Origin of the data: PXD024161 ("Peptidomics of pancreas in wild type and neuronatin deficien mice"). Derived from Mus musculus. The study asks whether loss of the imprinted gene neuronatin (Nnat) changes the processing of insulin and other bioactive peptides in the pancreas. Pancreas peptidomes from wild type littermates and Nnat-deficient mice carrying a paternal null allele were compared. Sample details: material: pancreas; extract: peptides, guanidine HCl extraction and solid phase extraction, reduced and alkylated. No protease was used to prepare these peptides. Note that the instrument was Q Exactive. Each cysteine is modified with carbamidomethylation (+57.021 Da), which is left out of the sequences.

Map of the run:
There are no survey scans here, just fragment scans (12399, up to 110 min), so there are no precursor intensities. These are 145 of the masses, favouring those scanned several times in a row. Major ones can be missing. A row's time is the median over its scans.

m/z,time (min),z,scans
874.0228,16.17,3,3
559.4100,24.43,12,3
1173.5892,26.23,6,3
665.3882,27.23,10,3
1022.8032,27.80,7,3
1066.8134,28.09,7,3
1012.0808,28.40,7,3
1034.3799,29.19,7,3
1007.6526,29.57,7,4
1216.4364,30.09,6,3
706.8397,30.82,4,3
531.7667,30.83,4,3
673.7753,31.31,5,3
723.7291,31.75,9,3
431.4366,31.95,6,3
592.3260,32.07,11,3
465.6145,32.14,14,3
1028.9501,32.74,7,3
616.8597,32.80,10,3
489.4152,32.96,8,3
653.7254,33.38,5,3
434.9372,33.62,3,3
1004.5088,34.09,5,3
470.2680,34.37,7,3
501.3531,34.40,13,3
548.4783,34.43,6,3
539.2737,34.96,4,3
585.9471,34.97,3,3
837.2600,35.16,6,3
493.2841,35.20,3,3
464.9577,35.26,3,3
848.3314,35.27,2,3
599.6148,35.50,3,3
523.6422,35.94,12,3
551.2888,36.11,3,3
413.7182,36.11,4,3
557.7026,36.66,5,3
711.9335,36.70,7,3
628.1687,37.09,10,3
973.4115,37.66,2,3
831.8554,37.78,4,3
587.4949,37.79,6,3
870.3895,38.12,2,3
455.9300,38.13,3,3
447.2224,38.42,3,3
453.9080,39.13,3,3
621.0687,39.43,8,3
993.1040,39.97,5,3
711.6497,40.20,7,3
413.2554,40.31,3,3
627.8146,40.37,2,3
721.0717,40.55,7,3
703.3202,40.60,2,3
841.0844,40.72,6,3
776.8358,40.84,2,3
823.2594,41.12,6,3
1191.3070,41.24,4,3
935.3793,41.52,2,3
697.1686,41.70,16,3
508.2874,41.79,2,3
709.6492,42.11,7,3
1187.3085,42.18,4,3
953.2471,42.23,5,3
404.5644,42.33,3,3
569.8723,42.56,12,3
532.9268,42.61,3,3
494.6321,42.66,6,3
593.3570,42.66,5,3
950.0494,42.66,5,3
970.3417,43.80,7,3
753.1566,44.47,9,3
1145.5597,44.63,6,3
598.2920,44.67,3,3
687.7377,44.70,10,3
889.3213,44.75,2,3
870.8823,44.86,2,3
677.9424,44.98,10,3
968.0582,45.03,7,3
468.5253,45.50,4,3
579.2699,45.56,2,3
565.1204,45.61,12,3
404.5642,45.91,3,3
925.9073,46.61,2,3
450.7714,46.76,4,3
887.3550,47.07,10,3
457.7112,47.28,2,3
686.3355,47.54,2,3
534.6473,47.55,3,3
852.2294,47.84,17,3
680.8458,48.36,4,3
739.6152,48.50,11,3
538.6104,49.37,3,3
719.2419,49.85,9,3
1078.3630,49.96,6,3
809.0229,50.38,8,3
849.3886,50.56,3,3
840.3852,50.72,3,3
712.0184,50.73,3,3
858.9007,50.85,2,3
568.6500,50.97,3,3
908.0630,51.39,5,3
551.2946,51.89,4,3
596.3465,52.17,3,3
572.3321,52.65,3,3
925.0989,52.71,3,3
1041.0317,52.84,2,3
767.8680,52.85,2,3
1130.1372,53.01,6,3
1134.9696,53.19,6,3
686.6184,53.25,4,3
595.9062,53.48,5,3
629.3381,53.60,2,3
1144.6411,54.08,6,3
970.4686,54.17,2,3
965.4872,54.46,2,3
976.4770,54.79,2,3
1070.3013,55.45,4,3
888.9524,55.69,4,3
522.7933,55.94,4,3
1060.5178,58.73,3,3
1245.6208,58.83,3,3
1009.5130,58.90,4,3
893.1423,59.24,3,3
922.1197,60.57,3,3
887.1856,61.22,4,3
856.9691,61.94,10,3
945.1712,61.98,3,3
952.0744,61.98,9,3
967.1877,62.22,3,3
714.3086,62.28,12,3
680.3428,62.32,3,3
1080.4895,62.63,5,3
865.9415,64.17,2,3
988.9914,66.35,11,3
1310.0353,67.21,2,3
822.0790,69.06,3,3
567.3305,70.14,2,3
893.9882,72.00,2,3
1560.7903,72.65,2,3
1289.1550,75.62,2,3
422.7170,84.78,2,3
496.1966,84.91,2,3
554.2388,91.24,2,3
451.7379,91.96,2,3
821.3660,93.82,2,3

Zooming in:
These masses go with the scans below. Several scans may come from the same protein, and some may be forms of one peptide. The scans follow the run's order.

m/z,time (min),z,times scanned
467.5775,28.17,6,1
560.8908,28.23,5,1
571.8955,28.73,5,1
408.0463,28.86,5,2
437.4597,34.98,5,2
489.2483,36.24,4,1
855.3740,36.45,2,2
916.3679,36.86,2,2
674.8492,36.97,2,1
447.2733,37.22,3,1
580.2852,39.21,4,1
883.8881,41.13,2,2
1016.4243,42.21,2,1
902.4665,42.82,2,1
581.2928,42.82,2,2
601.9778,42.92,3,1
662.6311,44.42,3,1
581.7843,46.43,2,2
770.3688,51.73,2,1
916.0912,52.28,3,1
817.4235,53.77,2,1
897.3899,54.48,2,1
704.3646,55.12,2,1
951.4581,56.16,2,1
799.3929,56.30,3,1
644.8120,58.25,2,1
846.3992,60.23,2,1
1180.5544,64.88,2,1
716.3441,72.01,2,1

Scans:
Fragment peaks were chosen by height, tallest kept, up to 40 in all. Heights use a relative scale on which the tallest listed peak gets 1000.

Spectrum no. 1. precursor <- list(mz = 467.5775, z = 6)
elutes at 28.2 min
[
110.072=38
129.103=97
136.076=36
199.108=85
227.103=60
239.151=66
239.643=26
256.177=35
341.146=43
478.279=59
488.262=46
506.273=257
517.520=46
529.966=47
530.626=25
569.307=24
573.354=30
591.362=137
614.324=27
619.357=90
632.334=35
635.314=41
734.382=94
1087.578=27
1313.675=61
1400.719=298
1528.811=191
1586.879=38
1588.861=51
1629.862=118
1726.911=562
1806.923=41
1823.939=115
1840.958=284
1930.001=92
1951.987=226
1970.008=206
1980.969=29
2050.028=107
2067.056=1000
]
Proposed sequence: VRYSLDPENPTKSCKSRGSNLRVH
Probability correct: 90%
Assigned peaks:
| m/z | ion |
|---|---|
| 110.072 | Imm-H |
| 136.076 | Imm-Y |
| 199.108 | int. PT |
| 227.103 | int. PE |
| 239.151 | b2-NH3 |
| 256.177 | b2 |
| 341.146 | int. PEN |
| 478.279 | a4 |
| 488.262 | b4-H2O |
| 506.273 | b4 |
| 591.362 | a5 |
| 614.324 | y16^3 |
| 619.357 | b5 |
| 734.382 | b6 |
| 1400.719 | b12 |
| 1528.811 | y13 |
| 1629.862 | y14 |
| 1726.911 | y15 |
| 1823.939 | y16-NH3 |
| 1840.958 | y16 |
| 1951.987 | y17-H2O |
| 1970.008 | y17 |
| 2050.028 | y18-NH3 |
| 2067.056 | y18 |

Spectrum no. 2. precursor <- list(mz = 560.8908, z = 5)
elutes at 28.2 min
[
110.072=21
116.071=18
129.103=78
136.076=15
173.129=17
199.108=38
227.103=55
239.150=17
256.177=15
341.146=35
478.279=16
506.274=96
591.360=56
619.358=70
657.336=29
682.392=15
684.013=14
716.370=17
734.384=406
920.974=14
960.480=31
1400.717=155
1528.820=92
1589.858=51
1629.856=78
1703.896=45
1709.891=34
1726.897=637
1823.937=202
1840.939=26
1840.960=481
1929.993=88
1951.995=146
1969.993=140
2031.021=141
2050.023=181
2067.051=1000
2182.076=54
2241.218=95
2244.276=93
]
The same neutral mass as scan 1, at another charge and at about the same time. Recurring here: that scan's b6, b12, y13, y14, y15, y16, y17 and y18.
Proposed sequence: VRYSLDPENPTKSCKSRGSNLRVH
Probability correct: 90%
Assigned peaks:
| m/z | ion |
|---|---|
| 110.072 | Imm-H |
| 136.076 | Imm-Y |
| 199.108 | int. PT |
| 227.103 | int. PE |
| 239.150 | b2-NH3 |
| 256.177 | b2 |
| 341.146 | int. PEN |
| 478.279 | a4 |
| 506.274 | b4 |
| 591.360 | a5 |
| 619.358 | b5 |
| 657.336 | y11^2 |
| 716.370 | b6-H2O |
| 734.384 | b6 |
| 920.974 | y16^2 |
| 960.480 | b8 |
| 1400.717 | b12 |
| 1528.820 | y13 |
| 1629.856 | y14 |
| 1709.891 | y15-NH3 |
| 1726.897 | y15 |
| 1823.937 | y16-NH3 |
| 1840.960 | y16 |
| 1951.995 | y17-H2O |
| 1969.993 | y17 |
| 2050.023 | y18-NH3 |
| 2067.051 | y18 |
| 2182.076 | y19 |

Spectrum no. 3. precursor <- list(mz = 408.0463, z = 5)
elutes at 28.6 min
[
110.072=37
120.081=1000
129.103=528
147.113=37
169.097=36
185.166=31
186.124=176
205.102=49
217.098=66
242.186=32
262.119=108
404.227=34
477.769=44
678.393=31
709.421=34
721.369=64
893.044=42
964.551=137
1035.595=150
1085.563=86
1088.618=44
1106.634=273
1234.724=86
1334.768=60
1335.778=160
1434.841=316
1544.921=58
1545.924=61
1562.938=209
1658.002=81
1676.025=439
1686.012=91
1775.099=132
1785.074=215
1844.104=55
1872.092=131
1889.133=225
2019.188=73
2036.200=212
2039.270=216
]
Proposed sequence: FNVLKVTKAAGTKKQFQK
Probability correct: 99%
Assigned peaks:
| m/z | ion |
|---|---|
| 120.081 | Imm-F |
| 129.103 | y1-H2O |
| 147.113 | y1 |
| 242.186 | int. LK |
| 262.119 | b2 |
| 404.227 | y3-H2O |
| 678.393 | y5 |
| 709.421 | y13-NH3^2 |
| 964.551 | y8 |
| 1035.595 | y9 |
| 1088.618 | y10-H2O |
| 1106.634 | y10 |
| 1234.724 | y11 |
| 1335.778 | y12 |
| 1434.841 | y13 |
| 1544.921 | y14-H2O |
| 1545.924 | y14-NH3 |
| 1562.938 | y14 |
| 1658.002 | y15-H2O |
| 1676.025 | y15 |
| 1775.099 | y16 |
| 1872.092 | b17-H2O |
| 1889.133 | y17 |
| 2036.200 | prec |

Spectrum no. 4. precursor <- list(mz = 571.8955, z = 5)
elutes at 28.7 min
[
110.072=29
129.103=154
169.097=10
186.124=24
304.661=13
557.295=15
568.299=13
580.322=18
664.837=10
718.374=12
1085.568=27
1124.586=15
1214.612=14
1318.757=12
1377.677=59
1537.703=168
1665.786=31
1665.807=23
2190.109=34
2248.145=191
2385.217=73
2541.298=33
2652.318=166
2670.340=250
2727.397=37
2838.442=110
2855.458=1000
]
Proposed sequence: GKEGVHGGLINKKCYEMASHLRRSQ
Probability correct: 90%
Assigned peaks:
| m/z | ion |
|---|---|
| 110.072 | Imm-H |
| 169.097 | b2-NH3 |
| 186.124 | b2 |
| 304.661 | b6^2 |
| 568.299 | prec-H2O^5 |
| 1085.568 | y9 |
| 1124.586 | y19^2 |
| 1214.612 | y10 |
| 1318.757 | b13 |
| 1377.677 | y11 |
| 1537.703 | y12 |
| 1665.786 | y13 |
| 2248.145 | y19 |
| 2385.217 | y20 |
| 2541.298 | y22 |
| 2652.318 | y23-H2O |
| 2670.340 | y23 |
| 2855.458 | prec |

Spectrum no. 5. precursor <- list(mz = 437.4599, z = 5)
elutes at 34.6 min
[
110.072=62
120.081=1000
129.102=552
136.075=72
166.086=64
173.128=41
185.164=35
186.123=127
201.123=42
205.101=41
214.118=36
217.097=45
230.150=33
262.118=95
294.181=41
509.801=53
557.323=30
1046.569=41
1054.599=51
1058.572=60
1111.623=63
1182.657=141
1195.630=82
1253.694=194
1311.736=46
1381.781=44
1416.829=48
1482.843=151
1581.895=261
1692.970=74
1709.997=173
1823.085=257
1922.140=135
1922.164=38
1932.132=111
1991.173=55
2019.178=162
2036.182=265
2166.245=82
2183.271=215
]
Against scan 3, the neutral mass is about 147.07 Da heavier. The peaks in common include scan 3's b2. Moved by the same mass: that scan's y1 to 294.181 (y2 here), y8 to 1111.623 (y9 here), y9 to 1182.657 (y10 here), y10 to 1253.694 (y11 here), y11 to 1381.781 (y12 here).
Proposed sequence: FNVLKVTKAAGTKKQFQKF
Probability correct: 99%
Assigned peaks:
| m/z | ion |
|---|---|
| 120.081 | Imm-F |
| 166.086 | y1 |
| 173.128 | int. VT-CO |
| 186.123 | int. NV-CO |
| 201.123 | int. VT |
| 214.118 | int. NV |
| 230.150 | int. TK |
| 262.118 | b2 |
| 294.181 | y2 |
| 1054.599 | y8 |
| 1111.623 | y9 |
| 1182.657 | y10 |
| 1253.694 | y11 |
| 1381.781 | y12 |
| 1482.843 | y13 |
| 1581.895 | y14 |
| 1692.970 | y15-NH3 |
| 1709.997 | y15 |
| 1823.085 | y16 |
| 1922.164 | y17 |
| 2019.178 | y18-NH3 |
| 2036.182 | y18 |
| 2183.271 | prec |

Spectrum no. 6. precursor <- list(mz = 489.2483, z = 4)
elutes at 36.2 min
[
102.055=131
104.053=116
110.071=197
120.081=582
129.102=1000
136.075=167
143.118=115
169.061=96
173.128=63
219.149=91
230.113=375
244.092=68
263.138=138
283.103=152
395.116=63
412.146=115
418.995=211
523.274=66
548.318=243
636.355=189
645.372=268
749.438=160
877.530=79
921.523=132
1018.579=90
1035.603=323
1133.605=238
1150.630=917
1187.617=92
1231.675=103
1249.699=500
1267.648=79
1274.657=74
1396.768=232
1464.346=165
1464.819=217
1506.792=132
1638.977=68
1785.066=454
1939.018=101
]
Proposed sequence: EGNEQFVDSAKIIRHPN
Probability correct: 99%
Assigned peaks:
| m/z | ion |
|---|---|
| 102.055 | a1 |
| 110.071 | Imm-H |
| 120.081 | Imm-F |
| 169.061 | b2-H2O |
| 230.113 | y2 |
| 244.092 | int. NE |
| 283.103 | b3-H2O |
| 412.146 | b4-H2O |
| 523.274 | y4 |
| 636.355 | y5 |
| 749.438 | y6 |
| 877.530 | y7 |
| 1018.579 | y9-NH3 |
| 1035.603 | y9 |
| 1133.605 | y10-NH3 |
| 1150.630 | y10 |
| 1249.699 | y11 |
| 1396.768 | y12 |

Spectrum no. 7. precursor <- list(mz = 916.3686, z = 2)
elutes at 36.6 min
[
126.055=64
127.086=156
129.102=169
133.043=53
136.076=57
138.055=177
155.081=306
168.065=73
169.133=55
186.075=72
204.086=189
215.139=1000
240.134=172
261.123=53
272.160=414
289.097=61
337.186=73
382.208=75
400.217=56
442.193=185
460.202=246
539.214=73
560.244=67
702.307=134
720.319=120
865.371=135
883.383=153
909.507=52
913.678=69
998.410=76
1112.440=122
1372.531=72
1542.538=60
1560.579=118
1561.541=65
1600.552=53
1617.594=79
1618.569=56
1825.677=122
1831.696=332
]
Proposed sequence: EKSDPYYDNCCQGPV
Probability correct: 99%
Assigned peaks:
| m/z | ion |
|---|---|
| 127.086 | int. GP-CO |
| 133.043 | Imm-C(cam) |
| 136.076 | Imm-Y |
| 155.081 | int. GP |
| 215.139 | y2 |
| 240.134 | b2-H2O |
| 261.123 | int. PY |
| 272.160 | y3 |
| 289.097 | int. CQ |
| 382.208 | y4-H2O |
| 400.217 | y4 |
| 442.193 | b7^2 |
| 460.202 | b4 |
| 539.214 | int. DPYY |
| 560.244 | y5 |
| 702.307 | b6-H2O |
| 720.319 | b6 |
| 865.371 | b7-H2O |
| 883.383 | b7 |
| 998.410 | b8 |
| 1112.440 | b9 |
| 1372.531 | y11 |
| 1560.579 | b12 |
| 1600.552 | b13-NH3 |
| 1617.594 | b13 |

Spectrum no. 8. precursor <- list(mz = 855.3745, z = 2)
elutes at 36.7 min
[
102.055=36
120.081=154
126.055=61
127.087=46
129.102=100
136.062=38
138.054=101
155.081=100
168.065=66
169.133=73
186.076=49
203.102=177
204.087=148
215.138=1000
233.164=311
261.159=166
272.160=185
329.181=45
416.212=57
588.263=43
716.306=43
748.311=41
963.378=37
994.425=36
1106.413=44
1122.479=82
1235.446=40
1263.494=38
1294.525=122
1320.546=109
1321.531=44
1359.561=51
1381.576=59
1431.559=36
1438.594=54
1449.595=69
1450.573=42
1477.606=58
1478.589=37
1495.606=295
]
Proposed sequence: FLEGGKDSCQGDSGGPV
Probability correct: 99%
Assigned peaks:
| m/z | ion |
|---|---|
| 102.055 | Imm-E |
| 120.081 | Imm-F |
| 127.087 | int. GP-CO |
| 155.081 | int. GP |
| 215.138 | y2 |
| 233.164 | a2 |
| 261.159 | b2 |
| 272.160 | y3 |
| 329.181 | y4 |
| 416.212 | y5 |
| 588.263 | y7 |
| 748.311 | b15^2 |
| 963.378 | y10 |
| 994.425 | b9 |
| 1122.479 | b10 |
| 1294.525 | b12 |
| 1320.546 | y14 |
| 1381.576 | b13 |
| 1431.559 | y15-H2O |
| 1438.594 | b14 |
| 1449.595 | y15 |
| 1477.606 | b15-H2O |
| 1478.589 | b15-NH3 |
| 1495.606 | b15 |

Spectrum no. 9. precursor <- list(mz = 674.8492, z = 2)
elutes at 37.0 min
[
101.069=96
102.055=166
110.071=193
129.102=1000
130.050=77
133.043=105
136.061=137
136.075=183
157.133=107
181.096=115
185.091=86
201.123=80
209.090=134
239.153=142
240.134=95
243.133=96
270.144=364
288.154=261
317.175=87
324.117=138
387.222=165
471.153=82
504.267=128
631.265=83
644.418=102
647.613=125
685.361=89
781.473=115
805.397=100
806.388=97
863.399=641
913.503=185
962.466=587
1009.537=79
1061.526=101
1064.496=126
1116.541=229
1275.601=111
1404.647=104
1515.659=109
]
Proposed sequence: SSLVVGQRCEIT
Probability correct: 90%
Assigned peaks:
| m/z | ion |
|---|---|
| 101.069 | Imm-Q |
| 102.055 | y1-H2O |
| 133.043 | Imm-C(cam) |
| 270.144 | b3-H2O |
| 288.154 | b3 |
| 387.222 | b4 |
| 863.399 | y7 |
| 962.466 | y8 |
| 1061.526 | y9 |
| 1116.541 | b10 |

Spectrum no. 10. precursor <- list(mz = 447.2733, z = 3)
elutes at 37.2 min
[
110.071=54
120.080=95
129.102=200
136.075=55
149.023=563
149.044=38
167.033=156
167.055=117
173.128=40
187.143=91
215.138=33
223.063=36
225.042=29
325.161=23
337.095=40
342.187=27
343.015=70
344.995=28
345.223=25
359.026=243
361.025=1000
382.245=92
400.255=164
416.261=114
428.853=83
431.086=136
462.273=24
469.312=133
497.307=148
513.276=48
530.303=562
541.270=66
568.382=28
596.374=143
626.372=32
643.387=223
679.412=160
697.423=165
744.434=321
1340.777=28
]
Proposed sequence: KLASPVTLNARVA
Probability correct: 99%
Assigned peaks:
| m/z | ion |
|---|---|
| 342.187 | int. NAR |
| 345.223 | y3 |
| 382.245 | b4-H2O |
| 400.255 | b4 |
| 416.261 | y4 |
| 469.312 | a5 |
| 497.307 | b5 |
| 513.276 | y5-NH3 |
| 530.303 | y5 |
| 568.382 | a6 |
| 596.374 | b6 |
| 643.387 | y6 |
| 679.412 | b7-H2O |
| 697.423 | b7 |
| 744.434 | y7 |

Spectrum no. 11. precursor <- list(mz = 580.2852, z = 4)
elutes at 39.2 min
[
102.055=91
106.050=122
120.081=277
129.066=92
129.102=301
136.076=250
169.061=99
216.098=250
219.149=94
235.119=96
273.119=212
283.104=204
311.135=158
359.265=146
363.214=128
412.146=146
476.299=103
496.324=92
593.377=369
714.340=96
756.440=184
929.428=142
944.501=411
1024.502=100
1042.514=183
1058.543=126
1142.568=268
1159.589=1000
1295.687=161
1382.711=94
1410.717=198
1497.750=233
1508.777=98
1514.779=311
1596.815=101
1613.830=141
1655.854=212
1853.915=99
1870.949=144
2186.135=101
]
Proposed sequence: EGNEQFVDSAKIIRHPNYNS
Probability correct: 60%
Assigned peaks:
| m/z | ion |
|---|---|
| 102.055 | a1 |
| 106.050 | y1 |
| 120.081 | Imm-F |
| 136.076 | Imm-Y |
| 169.061 | b2-H2O |
| 273.119 | a3 |
| 283.104 | b3-H2O |
| 412.146 | b4-H2O |
| 1295.687 | y11-NH3 |
| 1382.711 | y12-NH3 |
| 1497.750 | y13-NH3 |
| 1514.779 | y13 |
| 1596.815 | y14-NH3 |
| 1613.830 | y14 |
| 1870.949 | y16-H2O |

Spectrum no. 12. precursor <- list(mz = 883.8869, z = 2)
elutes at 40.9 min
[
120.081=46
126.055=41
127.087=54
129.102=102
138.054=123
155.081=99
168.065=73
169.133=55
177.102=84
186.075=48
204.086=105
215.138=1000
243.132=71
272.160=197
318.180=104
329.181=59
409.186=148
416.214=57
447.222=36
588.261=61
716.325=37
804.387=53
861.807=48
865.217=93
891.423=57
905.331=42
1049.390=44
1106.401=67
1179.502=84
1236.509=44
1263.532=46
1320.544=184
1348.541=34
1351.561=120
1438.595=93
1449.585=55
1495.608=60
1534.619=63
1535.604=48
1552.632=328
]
Against scan 8, this peptide measures about 57.02 Da heavier. Recurring here: scan 8's y2, y3, y4, y5, y7, y14 and y15. Moved by the same mass: that scan's b2 to 318.180 (b3 here), b10 to 1179.502 (b11 here), b12 to 1351.561 (b13 here), b13 to 1438.595 (b14 here), b14 to 1495.608 (b15 here).
Proposed sequence: GFLEGGKDSCQGDSGGPV
Probability correct: 99%
Assigned peaks:
| m/z | ion |
|---|---|
| 120.081 | Imm-F |
| 127.087 | int. GP-CO |
| 155.081 | int. GP |
| 177.102 | a2 |
| 215.138 | y2 |
| 243.132 | int. LE |
| 272.160 | y3 |
| 318.180 | b3 |
| 329.181 | y4 |
| 416.214 | y5 |
| 447.222 | b4 |
| 588.261 | y7 |
| 716.325 | y8 |
| 804.387 | b8 |
| 891.423 | b9 |
| 1179.502 | b11 |
| 1263.532 | y13 |
| 1320.544 | y14 |
| 1351.561 | b13 |
| 1438.595 | b14 |
| 1449.585 | y15 |
| 1495.608 | b15 |
| 1534.619 | b16-H2O |
| 1535.604 | b16-NH3 |
| 1552.632 | b16 |

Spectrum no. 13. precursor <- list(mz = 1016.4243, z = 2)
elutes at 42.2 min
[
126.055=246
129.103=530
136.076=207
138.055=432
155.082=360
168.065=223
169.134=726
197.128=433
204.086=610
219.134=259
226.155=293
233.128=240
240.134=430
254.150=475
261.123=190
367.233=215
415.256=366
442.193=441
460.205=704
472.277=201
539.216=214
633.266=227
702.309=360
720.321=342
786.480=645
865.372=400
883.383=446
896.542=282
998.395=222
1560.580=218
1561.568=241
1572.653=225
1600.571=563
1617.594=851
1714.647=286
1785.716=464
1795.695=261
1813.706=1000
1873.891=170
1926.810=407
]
Relative to scan 7, the neutral mass is about 200.11 Da heavier. Recurring here: that scan's b4, b6, b7, b12 and b13. Shifted by that mass: that scan's y2 to 415.256 (y4 here), y3 to 472.277 (y5 here), y11 to 1572.653 (y13 here).
Proposed sequence: EKSDPYYDNCCQGPVLS
Probability correct: 99%
Assigned peaks:
| m/z | ion |
|---|---|
| 136.076 | Imm-Y |
| 155.082 | int. GP |
| 169.134 | int. PV-CO |
| 197.128 | int. PV |
| 219.134 | y2 |
| 233.128 | int. PY-CO |
| 240.134 | b2-H2O |
| 254.150 | int. GPV |
| 261.123 | int. PY |
| 367.233 | int. GPVL |
| 415.256 | y4 |
| 442.193 | b4-H2O |
| 460.205 | b4 |
| 472.277 | y5 |
| 539.216 | int. DPYY |
| 702.309 | b6-H2O |
| 720.321 | b6 |
| 865.372 | b7-H2O |
| 883.383 | b7 |
| 1560.580 | b12 |
| 1572.653 | y13 |
| 1600.571 | b13-NH3 |
| 1617.594 | b13 |
| 1714.647 | b14 |
| 1785.716 | a15 |
| 1795.695 | b15-H2O |
| 1813.706 | b15 |
| 1926.810 | b16 |

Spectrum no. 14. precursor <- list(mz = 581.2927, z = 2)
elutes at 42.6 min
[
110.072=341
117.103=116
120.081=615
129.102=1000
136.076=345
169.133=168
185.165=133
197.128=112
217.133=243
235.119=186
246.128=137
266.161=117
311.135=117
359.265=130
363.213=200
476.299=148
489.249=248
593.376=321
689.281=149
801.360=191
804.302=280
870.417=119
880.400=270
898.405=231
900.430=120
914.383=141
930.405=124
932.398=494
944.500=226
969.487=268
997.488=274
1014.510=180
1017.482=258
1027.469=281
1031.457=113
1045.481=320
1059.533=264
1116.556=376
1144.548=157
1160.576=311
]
Proposed sequence: FPVDDDDKIV-(amid)
Probability correct: 98%
Assigned peaks:
| m/z | ion |
|---|---|
| 117.103 | y1 |
| 120.081 | Imm-F |
| 217.133 | a2 |
| 689.281 | b6 |
| 801.360 | y7-NH3 |
| 804.302 | b7 |
| 900.430 | y8-NH3 |
| 914.383 | b8-H2O |
| 932.398 | b8 |
| 997.488 | y9-NH3 |
| 1014.510 | y9 |
| 1017.482 | a9 |
| 1027.469 | b9-H2O |
| 1045.481 | b9 |

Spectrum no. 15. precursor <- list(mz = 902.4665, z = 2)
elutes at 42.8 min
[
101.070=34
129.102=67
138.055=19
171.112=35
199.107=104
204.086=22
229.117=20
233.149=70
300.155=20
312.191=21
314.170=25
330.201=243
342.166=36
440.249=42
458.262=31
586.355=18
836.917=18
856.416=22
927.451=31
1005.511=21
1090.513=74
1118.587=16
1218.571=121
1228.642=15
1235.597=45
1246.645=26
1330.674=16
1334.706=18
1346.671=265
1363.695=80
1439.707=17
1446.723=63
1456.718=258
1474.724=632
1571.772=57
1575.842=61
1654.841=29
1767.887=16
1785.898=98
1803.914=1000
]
Proposed sequence: (ac)-ADIQTERAYQKQPTI
Probability correct: 99%
Assigned peaks:
| m/z | ion |
|---|---|
| 101.070 | Imm-Q |
| 171.112 | int. PT-CO |
| 199.107 | int. PT |
| 229.117 | int. DI |
| 233.149 | y2 |
| 312.191 | y3-H2O |
| 314.170 | a3 |
| 330.201 | y3 |
| 342.166 | b3 |
| 440.249 | y4-H2O |
| 458.262 | y4 |
| 586.355 | y5 |
| 836.917 | b14^2 |
| 856.416 | b7 |
| 927.451 | b8 |
| 1090.513 | b9 |
| 1218.571 | b10 |
| 1334.706 | y11 |
| 1346.671 | b11 |
| 1446.723 | a12 |
| 1456.718 | b12-H2O |
| 1474.724 | b12 |
| 1571.772 | b13 |
| 1575.842 | y13 |
| 1803.914 | prec |

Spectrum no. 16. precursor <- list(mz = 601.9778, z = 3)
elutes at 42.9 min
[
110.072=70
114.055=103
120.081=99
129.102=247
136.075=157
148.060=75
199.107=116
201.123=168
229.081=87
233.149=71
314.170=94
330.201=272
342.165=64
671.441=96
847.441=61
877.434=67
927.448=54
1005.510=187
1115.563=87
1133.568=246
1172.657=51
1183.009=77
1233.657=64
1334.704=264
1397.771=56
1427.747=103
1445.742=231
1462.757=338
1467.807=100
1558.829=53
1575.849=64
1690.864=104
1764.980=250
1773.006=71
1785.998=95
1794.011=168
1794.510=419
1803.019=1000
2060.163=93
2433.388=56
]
The same neutral mass as scan 15, at another charge and at about the same time. Shared peaks include scan 15's b3, b8, y2, y3, y11 and y13.
Proposed sequence: (ac)-ADIQTERAYQKQPTI
Probability correct: 99%
Assigned peaks:
| m/z | ion |
|---|---|
| 114.055 | b1 |
| 136.075 | Imm-Y |
| 229.081 | b2 |
| 233.149 | y2 |
| 314.170 | a3 |
| 330.201 | y3 |
| 342.165 | b3 |
| 927.448 | b8 |
| 1233.657 | y10 |
| 1334.704 | y11 |
| 1445.742 | y12-NH3 |
| 1462.757 | y12 |
| 1558.829 | y13-NH3 |
| 1575.849 | y13 |
| 1690.864 | y14 |

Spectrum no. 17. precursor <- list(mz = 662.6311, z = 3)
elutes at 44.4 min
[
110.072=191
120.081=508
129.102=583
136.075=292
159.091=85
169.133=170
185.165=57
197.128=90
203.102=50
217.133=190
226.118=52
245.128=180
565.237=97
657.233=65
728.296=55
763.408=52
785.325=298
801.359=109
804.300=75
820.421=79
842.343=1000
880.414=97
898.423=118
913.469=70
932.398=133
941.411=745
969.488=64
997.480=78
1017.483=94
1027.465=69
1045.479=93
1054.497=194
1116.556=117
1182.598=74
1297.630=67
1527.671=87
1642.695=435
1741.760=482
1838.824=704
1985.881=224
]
Compared with scan 14, this peptide measures about 824.30 Da heavier. Recurring here: that scan's b7, b8 and b9. Moved by the same mass: that scan's y1 to 941.411 (y8 here).
Proposed sequence: FPVDDDDKIVGGYTCRE
Probability correct: 90%
Assigned peaks:
| m/z | ion |
|---|---|
| 120.081 | Imm-F |
| 136.075 | Imm-Y |
| 169.133 | int. PV-CO |
| 197.128 | int. PV |
| 217.133 | a2 |
| 245.128 | b2 |
| 565.237 | y4 |
| 657.233 | int. PVDDDD |
| 728.296 | y5 |
| 785.325 | y6 |
| 804.300 | b7 |
| 842.343 | y7 |
| 932.398 | b8 |
| 941.411 | y8 |
| 1017.483 | a9 |
| 1027.465 | b9-H2O |
| 1045.479 | b9 |
| 1054.497 | y9 |
| 1182.598 | y10 |
| 1297.630 | y11 |
| 1527.671 | y13 |
| 1642.695 | y14 |
| 1741.760 | y15 |
| 1838.824 | b16 |
| 1985.881 | prec |

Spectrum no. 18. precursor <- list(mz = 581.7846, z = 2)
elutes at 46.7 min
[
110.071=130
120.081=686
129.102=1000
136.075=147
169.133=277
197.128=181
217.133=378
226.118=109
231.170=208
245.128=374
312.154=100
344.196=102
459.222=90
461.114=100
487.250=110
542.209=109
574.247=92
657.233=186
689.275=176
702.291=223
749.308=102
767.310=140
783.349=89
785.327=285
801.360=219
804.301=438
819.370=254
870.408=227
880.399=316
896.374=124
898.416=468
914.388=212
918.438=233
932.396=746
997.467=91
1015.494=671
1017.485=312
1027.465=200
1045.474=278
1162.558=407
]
Compared with scan 14, this peptide measures about 0.98 Da heavier. Recurring here: that scan's b6, b7, b8 and b9. Moved by the same mass: that scan's y9 to 1015.494.
Proposed sequence: FPVDDDDKIV
Probability correct: 99%
Assigned peaks:
| m/z | ion |
|---|---|
| 120.081 | Imm-F |
| 169.133 | int. PV-CO |
| 197.128 | int. PV |
| 217.133 | a2 |
| 231.170 | y2 |
| 245.128 | b2 |
| 312.154 | int. PVD |
| 344.196 | b3 |
| 459.222 | b4 |
| 461.114 | int. DDDD |
| 542.209 | int. PVDDD |
| 574.247 | b5 |
| 657.233 | int. PVDDDD |
| 689.275 | b6 |
| 801.360 | y7-H2O |
| 804.301 | b7 |
| 819.370 | y7 |
| 914.388 | b8-H2O |
| 918.438 | y8 |
| 932.396 | b8 |
| 1015.494 | y9 |
| 1017.485 | a9 |
| 1027.465 | b9-H2O |
| 1045.474 | b9 |
| 1162.558 | prec |

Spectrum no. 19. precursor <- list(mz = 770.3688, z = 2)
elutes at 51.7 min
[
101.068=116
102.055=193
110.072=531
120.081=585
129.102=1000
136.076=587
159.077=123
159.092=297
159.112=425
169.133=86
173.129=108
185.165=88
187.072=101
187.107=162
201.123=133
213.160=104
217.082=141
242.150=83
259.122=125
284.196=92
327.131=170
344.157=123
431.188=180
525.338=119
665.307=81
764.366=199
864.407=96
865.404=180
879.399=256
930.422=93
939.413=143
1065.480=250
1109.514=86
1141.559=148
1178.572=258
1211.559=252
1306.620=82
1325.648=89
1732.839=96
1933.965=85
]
Proposed sequence: KVCNYVDWIQNT
Probability correct: 99%
Assigned peaks:
| m/z | ion |
|---|---|
| 102.055 | y1-H2O |
| 136.076 | Imm-Y |
| 159.092 | Imm-W |
| 217.082 | y2-NH3 |
| 344.157 | y3-H2O |
| 665.307 | b5 |
| 764.366 | b6 |
| 879.399 | b7 |
| 1065.480 | b8 |
| 1178.572 | b9 |
| 1306.620 | b10 |

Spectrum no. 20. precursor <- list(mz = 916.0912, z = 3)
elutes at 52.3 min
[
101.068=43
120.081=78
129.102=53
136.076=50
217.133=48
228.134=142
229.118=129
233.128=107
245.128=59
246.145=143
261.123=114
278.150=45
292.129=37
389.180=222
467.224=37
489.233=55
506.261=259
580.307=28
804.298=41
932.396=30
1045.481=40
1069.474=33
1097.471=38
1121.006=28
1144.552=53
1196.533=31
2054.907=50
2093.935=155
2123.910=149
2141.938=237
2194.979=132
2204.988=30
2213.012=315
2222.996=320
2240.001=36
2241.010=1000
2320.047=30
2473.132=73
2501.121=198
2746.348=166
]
Against scan 17, this peptide measures about 760.38 Da heavier. The peaks in common include scan 17's b2, b7, b8 and b9.
Proposed sequence: FPVDDDDKIVGGYTCRESSVPYQV
Probability correct: 90%
Assigned peaks:
| m/z | ion |
|---|---|
| 120.081 | Imm-F |
| 136.076 | Imm-Y |
| 217.133 | a2 |
| 228.134 | y2-H2O |
| 229.118 | y2-NH3 |
| 233.128 | int. PY-CO |
| 245.128 | b2 |
| 246.145 | y2 |
| 261.123 | int. PY |
| 292.129 | int. YQ |
| 389.180 | int. PYQ |
| 489.233 | y4-NH3 |
| 506.261 | y4 |
| 804.298 | b7 |
| 932.396 | b8 |
| 1045.481 | b9 |
| 1121.006 | b20^2 |
| 1144.552 | b10 |
| 2054.907 | b18 |
| 2123.910 | b19-H2O |
| 2141.938 | b19 |
| 2213.012 | a20 |
| 2222.996 | b20-H2O |
| 2241.010 | b20 |
| 2320.047 | b21-H2O |
| 2473.132 | a22 |
| 2501.121 | b22 |

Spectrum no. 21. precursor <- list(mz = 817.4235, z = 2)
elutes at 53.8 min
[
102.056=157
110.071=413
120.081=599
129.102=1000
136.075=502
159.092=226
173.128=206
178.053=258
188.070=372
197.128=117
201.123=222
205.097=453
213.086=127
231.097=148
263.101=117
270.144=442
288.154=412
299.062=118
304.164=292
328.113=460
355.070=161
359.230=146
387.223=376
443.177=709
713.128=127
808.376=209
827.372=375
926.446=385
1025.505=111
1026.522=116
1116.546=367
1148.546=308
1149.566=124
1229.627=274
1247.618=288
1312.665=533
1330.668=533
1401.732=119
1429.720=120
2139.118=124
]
Relative to scan 9, the neutral mass is about 285.15 Da heavier. Shared peaks include that scan's b3, b4 and b10. Shifted by that mass: that scan's y7 to 1148.546 (y9 here), y8 to 1247.618 (y10 here).
Proposed sequence: SSLVVGQRCEITVW
Probability correct: 99%
Assigned peaks:
| m/z | ion |
|---|---|
| 102.056 | Imm-E |
| 159.092 | Imm-W |
| 205.097 | y1 |
| 270.144 | b3-H2O |
| 288.154 | b3 |
| 304.164 | y2 |
| 359.230 | a4 |
| 387.223 | b4 |
| 1116.546 | b10 |
| 1148.546 | y9 |
| 1229.627 | b11 |
| 1247.618 | y10 |
| 1312.665 | b12-H2O |
| 1330.668 | b12 |

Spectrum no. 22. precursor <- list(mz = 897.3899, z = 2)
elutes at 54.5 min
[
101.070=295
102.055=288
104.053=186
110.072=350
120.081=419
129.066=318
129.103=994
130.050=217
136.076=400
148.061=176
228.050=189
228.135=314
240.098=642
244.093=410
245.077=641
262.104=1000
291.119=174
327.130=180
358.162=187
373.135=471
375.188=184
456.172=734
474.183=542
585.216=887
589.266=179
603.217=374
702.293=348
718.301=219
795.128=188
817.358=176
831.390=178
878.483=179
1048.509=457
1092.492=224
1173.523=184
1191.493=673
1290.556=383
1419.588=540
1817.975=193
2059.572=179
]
Proposed sequence: (ac)-SQDTEVDMKDVELNE
Probability correct: 99%
Assigned peaks:
| m/z | ion |
|---|---|
| 101.070 | Imm-Q |
| 102.055 | a1 |
| 104.053 | Imm-M |
| 130.050 | b1 |
| 148.061 | y1 |
| 228.135 | int. LN |
| 240.098 | b2-H2O |
| 244.093 | y2-H2O |
| 245.077 | y2-NH3 |
| 262.104 | y2 |
| 358.162 | y3-NH3 |
| 373.135 | b3 |
| 375.188 | y3 |
| 456.172 | b4-H2O |
| 474.183 | b4 |
| 585.216 | b5-H2O |
| 702.293 | b6 |
| 1092.492 | y9 |
| 1191.493 | b10 |
| 1290.556 | b11 |
| 1419.588 | b12 |

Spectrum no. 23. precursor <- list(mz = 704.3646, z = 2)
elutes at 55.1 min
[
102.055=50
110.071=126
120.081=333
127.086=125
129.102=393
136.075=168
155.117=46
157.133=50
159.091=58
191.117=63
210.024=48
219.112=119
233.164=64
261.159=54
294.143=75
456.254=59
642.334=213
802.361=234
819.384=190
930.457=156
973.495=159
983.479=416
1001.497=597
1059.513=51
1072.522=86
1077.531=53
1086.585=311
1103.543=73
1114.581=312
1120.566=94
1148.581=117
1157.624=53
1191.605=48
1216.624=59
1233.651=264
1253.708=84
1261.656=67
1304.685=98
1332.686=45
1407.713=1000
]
Proposed sequence: (ac)-SGRLWCKAIFAG
Probability correct: 99%
Assigned peaks:
| m/z | ion |
|---|---|
| 102.055 | a1 |
| 120.081 | Imm-F |
| 159.091 | Imm-W |
| 294.143 | y3 |
| 456.254 | b4 |
| 642.334 | b5 |
| 802.361 | b6 |
| 930.457 | b7 |
| 973.495 | a8 |
| 983.479 | b8-H2O |
| 1001.497 | b8 |
| 1086.585 | a9 |
| 1114.581 | b9 |
| 1233.651 | a10 |
| 1261.656 | b10 |
| 1304.685 | a11 |
| 1332.686 | b11 |
| 1407.713 | prec |

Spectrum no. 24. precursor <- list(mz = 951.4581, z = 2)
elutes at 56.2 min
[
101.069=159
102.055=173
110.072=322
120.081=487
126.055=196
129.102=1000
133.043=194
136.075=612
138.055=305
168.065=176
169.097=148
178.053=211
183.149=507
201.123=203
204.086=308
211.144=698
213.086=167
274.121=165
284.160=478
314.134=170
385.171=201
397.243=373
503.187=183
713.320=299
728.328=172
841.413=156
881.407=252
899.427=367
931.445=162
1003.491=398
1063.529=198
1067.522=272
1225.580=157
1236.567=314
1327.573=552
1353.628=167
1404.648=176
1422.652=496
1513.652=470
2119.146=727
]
Proposed sequence: SVPLPSSCAPAGTQCLISG
Probability correct: 90%
Assigned peaks:
| m/z | ion |
|---|---|
| 101.069 | Imm-Q |
| 133.043 | Imm-C(cam) |
| 169.097 | b2-H2O |
| 284.160 | b3 |
| 397.243 | b4 |
| 503.187 | int. PSSCA |
| 881.407 | b9-H2O |
| 899.427 | b9 |
| 1003.491 | y10 |
| 1067.522 | b11 |
| 1225.580 | b13 |
| 1353.628 | b14 |
| 1513.652 | b15 |

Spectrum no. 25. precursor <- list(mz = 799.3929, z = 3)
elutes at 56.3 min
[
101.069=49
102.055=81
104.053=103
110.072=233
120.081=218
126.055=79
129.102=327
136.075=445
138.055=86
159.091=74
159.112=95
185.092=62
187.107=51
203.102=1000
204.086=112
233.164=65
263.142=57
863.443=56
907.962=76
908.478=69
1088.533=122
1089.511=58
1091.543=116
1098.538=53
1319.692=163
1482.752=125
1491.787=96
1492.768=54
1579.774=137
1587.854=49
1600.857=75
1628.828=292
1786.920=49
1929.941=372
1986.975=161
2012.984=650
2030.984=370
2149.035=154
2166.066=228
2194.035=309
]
Proposed sequence: FISGRSGSAIDSISLHWDTYPS
Probability correct: 90%
Assigned peaks:
| m/z | ion |
|---|---|
| 110.072 | Imm-H |
| 120.081 | Imm-F |
| 136.075 | Imm-Y |
| 159.091 | Imm-W |
| 185.092 | y2-H2O |
| 203.102 | y2 |
| 233.164 | a2 |
| 863.443 | b9 |
| 907.962 | b17^2 |
| 1088.533 | b20-H2O^2 |
| 1091.543 | b11 |
| 1491.787 | b15 |
| 1628.828 | b16 |
| 1929.941 | b18 |
| 2012.984 | b19-H2O |
| 2030.984 | b19 |
| 2166.066 | a20 |
| 2194.035 | b20 |

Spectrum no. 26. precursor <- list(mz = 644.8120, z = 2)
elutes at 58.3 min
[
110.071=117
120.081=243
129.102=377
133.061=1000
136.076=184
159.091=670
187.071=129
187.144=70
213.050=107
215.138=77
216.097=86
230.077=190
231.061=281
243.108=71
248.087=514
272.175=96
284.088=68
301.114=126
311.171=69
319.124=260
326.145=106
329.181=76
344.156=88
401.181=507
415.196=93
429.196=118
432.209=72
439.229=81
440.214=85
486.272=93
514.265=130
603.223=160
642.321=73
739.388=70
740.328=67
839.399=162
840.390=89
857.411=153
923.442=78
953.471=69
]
Proposed sequence: VDWIQNTIADN
Probability correct: 99%
Assigned peaks:
| m/z | ion |
|---|---|
| 133.061 | y1 |
| 159.091 | Imm-W |
| 187.071 | int. AD |
| 187.144 | int. TI-CO |
| 215.138 | int. TI |
| 216.097 | int. NT |
| 230.077 | y2-H2O |
| 231.061 | y2-NH3 |
| 243.108 | int. QN |
| 248.087 | y2 |
| 301.114 | y3-H2O |
| 311.171 | int. NTI-H2O |
| 319.124 | y3 |
| 326.145 | int. QNT-H2O |
| 329.181 | int. NTI |
| 344.156 | int. QNT |
| 401.181 | b3 |
| 415.196 | int. DWI |
| 432.209 | y4 |
| 486.272 | a4 |
| 514.265 | b4 |
| 642.321 | b5 |
| 839.399 | b7-H2O |
| 840.390 | b7-NH3 |
| 857.411 | b7 |
| 953.471 | b8-NH3 |

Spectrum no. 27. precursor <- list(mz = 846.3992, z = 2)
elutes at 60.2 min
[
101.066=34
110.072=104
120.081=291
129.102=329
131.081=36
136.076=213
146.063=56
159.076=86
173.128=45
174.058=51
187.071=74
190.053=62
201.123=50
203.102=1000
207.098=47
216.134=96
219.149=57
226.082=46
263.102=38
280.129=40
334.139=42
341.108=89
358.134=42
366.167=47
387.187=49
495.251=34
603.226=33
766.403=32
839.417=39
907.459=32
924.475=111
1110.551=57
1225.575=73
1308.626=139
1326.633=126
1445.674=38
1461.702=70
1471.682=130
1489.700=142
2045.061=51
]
Compared with scan 25, the neutral mass is about 704.37 Da lighter. Shared peaks include scan 25's y2. Shifted by that mass: scan 25's b9 to 159.076 (b2 here), b16 to 924.475 (b9 here), b18 to 1225.575 (b11 here), b19 to 1326.633 (b12 here).
Proposed sequence: SAIDSISLHWDTYPS
Probability correct: 99%
Assigned peaks:
| m/z | ion |
|---|---|
| 110.072 | Imm-H |
| 131.081 | a2 |
| 136.076 | Imm-Y |
| 159.076 | b2 |
| 173.128 | int. SI-CO |
| 201.123 | int. SI |
| 203.102 | y2 |
| 366.167 | y3 |
| 387.187 | b4 |
| 924.475 | b9 |
| 1110.551 | b10 |
| 1225.575 | b11 |
| 1308.626 | b12-H2O |
| 1326.633 | b12 |
| 1461.702 | a13 |
| 1471.682 | b13-H2O |
| 1489.700 | b13 |

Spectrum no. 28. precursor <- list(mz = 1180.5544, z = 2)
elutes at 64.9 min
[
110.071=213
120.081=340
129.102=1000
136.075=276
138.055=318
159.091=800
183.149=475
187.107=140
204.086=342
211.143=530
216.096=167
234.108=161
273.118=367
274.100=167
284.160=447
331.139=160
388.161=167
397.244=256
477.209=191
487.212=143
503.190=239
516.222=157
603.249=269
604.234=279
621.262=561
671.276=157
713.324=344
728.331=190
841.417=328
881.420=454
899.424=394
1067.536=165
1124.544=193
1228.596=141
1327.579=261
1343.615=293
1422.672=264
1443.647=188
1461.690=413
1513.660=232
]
Against scan 24, this peptide measures about 458.19 Da heavier. Recurring here: scan 24's b3, b4, b9 and b15. Shifted by that mass: scan 24's y10 to 1461.690 (y14 here).
Proposed sequence: SVPLPSSCAPAGTQCLISGWGNT
Probability correct: 90%
Assigned peaks:
| m/z | ion |
|---|---|
| 159.091 | Imm-W |
| 183.149 | int. PL-CO |
| 187.107 | b2 |
| 211.143 | int. PL |
| 216.096 | y2-H2O |
| 234.108 | y2 |
| 273.118 | y3-H2O |
| 274.100 | y3-NH3 |
| 284.160 | b3 |
| 331.139 | int. SGW |
| 388.161 | int. SGWG |
| 397.244 | b4 |
| 477.209 | y4 |
| 503.190 | int. PSSCA |
| 516.222 | y5-H2O |
| 603.249 | y6-H2O |
| 604.234 | y6-NH3 |
| 621.262 | y6 |
| 881.420 | b9-H2O |
| 899.424 | b9 |
| 1124.544 | b12 |
| 1443.647 | y14-H2O |
| 1461.690 | y14 |
| 1513.660 | b15 |

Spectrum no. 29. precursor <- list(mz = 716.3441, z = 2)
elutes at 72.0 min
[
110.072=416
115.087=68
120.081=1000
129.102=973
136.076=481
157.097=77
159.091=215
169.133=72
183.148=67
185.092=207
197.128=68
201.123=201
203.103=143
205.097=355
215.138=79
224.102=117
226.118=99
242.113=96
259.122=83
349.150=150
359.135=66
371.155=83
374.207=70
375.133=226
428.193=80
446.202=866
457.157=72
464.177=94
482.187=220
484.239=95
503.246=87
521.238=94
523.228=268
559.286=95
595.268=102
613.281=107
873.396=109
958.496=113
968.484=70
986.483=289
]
Proposed sequence: EPGTDLPYLPSGW
Probability correct: 90%
Assigned peaks:
| m/z | ion |
|---|---|
| 136.076 | Imm-Y |
| 159.091 | Imm-W |
| 205.097 | y1 |
| 224.102 | int. PSG-H2O |
| 242.113 | int. PSG |
| 349.150 | y3 |
| 371.155 | int. PGTD |
| 374.207 | int. LPY |
| 428.193 | y4-H2O |
| 446.202 | y4 |
| 482.187 | b5-H2O |
| 484.239 | int. PGTDL |
| 559.286 | y5 |
| 595.268 | b6-H2O |
| 613.281 | b6 |
| 873.396 | b8 |
| 986.483 | b9 |

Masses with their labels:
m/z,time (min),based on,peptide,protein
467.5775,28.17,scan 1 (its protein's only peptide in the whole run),VRYSLDPENPTKSCKSRGSNLRVH,Rpl17 (rests on one peptide)
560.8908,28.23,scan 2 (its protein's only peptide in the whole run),VRYSLDPENPTKSCKSRGSNLRVH,Rpl17 (rests on one peptide)
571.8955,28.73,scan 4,GKEGVHGGLINKKCYEMASHLRRSQ,-
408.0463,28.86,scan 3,FNVLKVTKAAGTKKQFQK,Rps11
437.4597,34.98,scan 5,FNVLKVTKAAGTKKQFQKF,Rps11
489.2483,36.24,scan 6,EGNEQFVDSAKIIRHPN,Prss2
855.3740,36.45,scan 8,FLEGGKDSCQGDSGGPV,Prss2 (or a close relative)
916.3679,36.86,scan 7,EKSDPYYDNCCQGPV,Sycn
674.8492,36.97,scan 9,SSLVVGQRCEIT,Sycn
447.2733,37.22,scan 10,KLASPVTLNARVA,Prss2 (or a close relative)
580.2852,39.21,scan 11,EGNEQFVDSAKIIRHPNYNS (uncertain),"Prss2, if the peptide is right"
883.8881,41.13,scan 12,GFLEGGKDSCQGDSGGPV,Prss2 (or a close relative)
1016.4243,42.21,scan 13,EKSDPYYDNCCQGPVLS,Sycn
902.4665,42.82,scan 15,(ac)-ADIQTERAYQKQPTI,Rps11
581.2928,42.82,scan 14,FPVDDDDKIV-(amid),Prss2 (or a close relative)
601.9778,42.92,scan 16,(ac)-ADIQTERAYQKQPTI,Rps11
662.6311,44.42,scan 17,FPVDDDDKIVGGYTCRE,Prss2 (or a close relative)
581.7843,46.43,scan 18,FPVDDDDKIV,Prss2 (or a close relative)
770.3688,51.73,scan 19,KVCNYVDWIQNT,Prss2 (or a close relative)
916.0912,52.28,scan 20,FPVDDDDKIVGGYTCRESSVPYQV,Prss2
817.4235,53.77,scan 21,SSLVVGQRCEITVW,Sycn
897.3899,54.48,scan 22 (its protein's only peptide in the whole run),(ac)-SQDTEVDMKDVELNE,Slc3a2 (rests on one peptide)
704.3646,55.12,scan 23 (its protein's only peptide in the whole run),(ac)-SGRLWCKAIFAG,Rpl35a (rests on one peptide)
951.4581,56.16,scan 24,SVPLPSSCAPAGTQCLISG,Prss2
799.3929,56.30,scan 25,FISGRSGSAIDSISLHWDTYPS,Zg16
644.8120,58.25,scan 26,VDWIQNTIADN,Prss2
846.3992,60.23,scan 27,SAIDSISLHWDTYPS,Zg16
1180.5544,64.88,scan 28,SVPLPSSCAPAGTQCLISGWGNT,Prss2
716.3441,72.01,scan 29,EPGTDLPYLPSGW,Sycn

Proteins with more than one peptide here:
- Scans 3, 5, 15 and 16: 3 peptides of Small ribosomal subunit protein uS17 (Rps11, P62281). These scans cover residues 2-16 and 140-158 of its 158 residues.
- Scans 6, 8, 10, 12, 14, 17, 18, 19, 20, 24, 26 and 28: 11 peptides of Anionic trypsin-2 (Prss2, P07146). These scans cover residues 16-39, 82-98, 112-147, 187-204 and 231-246 of its 246 residues. 6 of the peptides could also come from a close relative. Scan 11 may belong here too.
- Scans 7, 9, 13, 21 and 29: 5 peptides of Syncollin (Sycn, Q8VCK7). These scans cover residues 43-59, 61-73 and 78-91 of its 134 residues.
- Scans 25 and 27: 2 peptides of Zymogen granule membrane protein 16 (Zg16, Q8K0C5). These scans cover residues 141-162 of its 167 residues.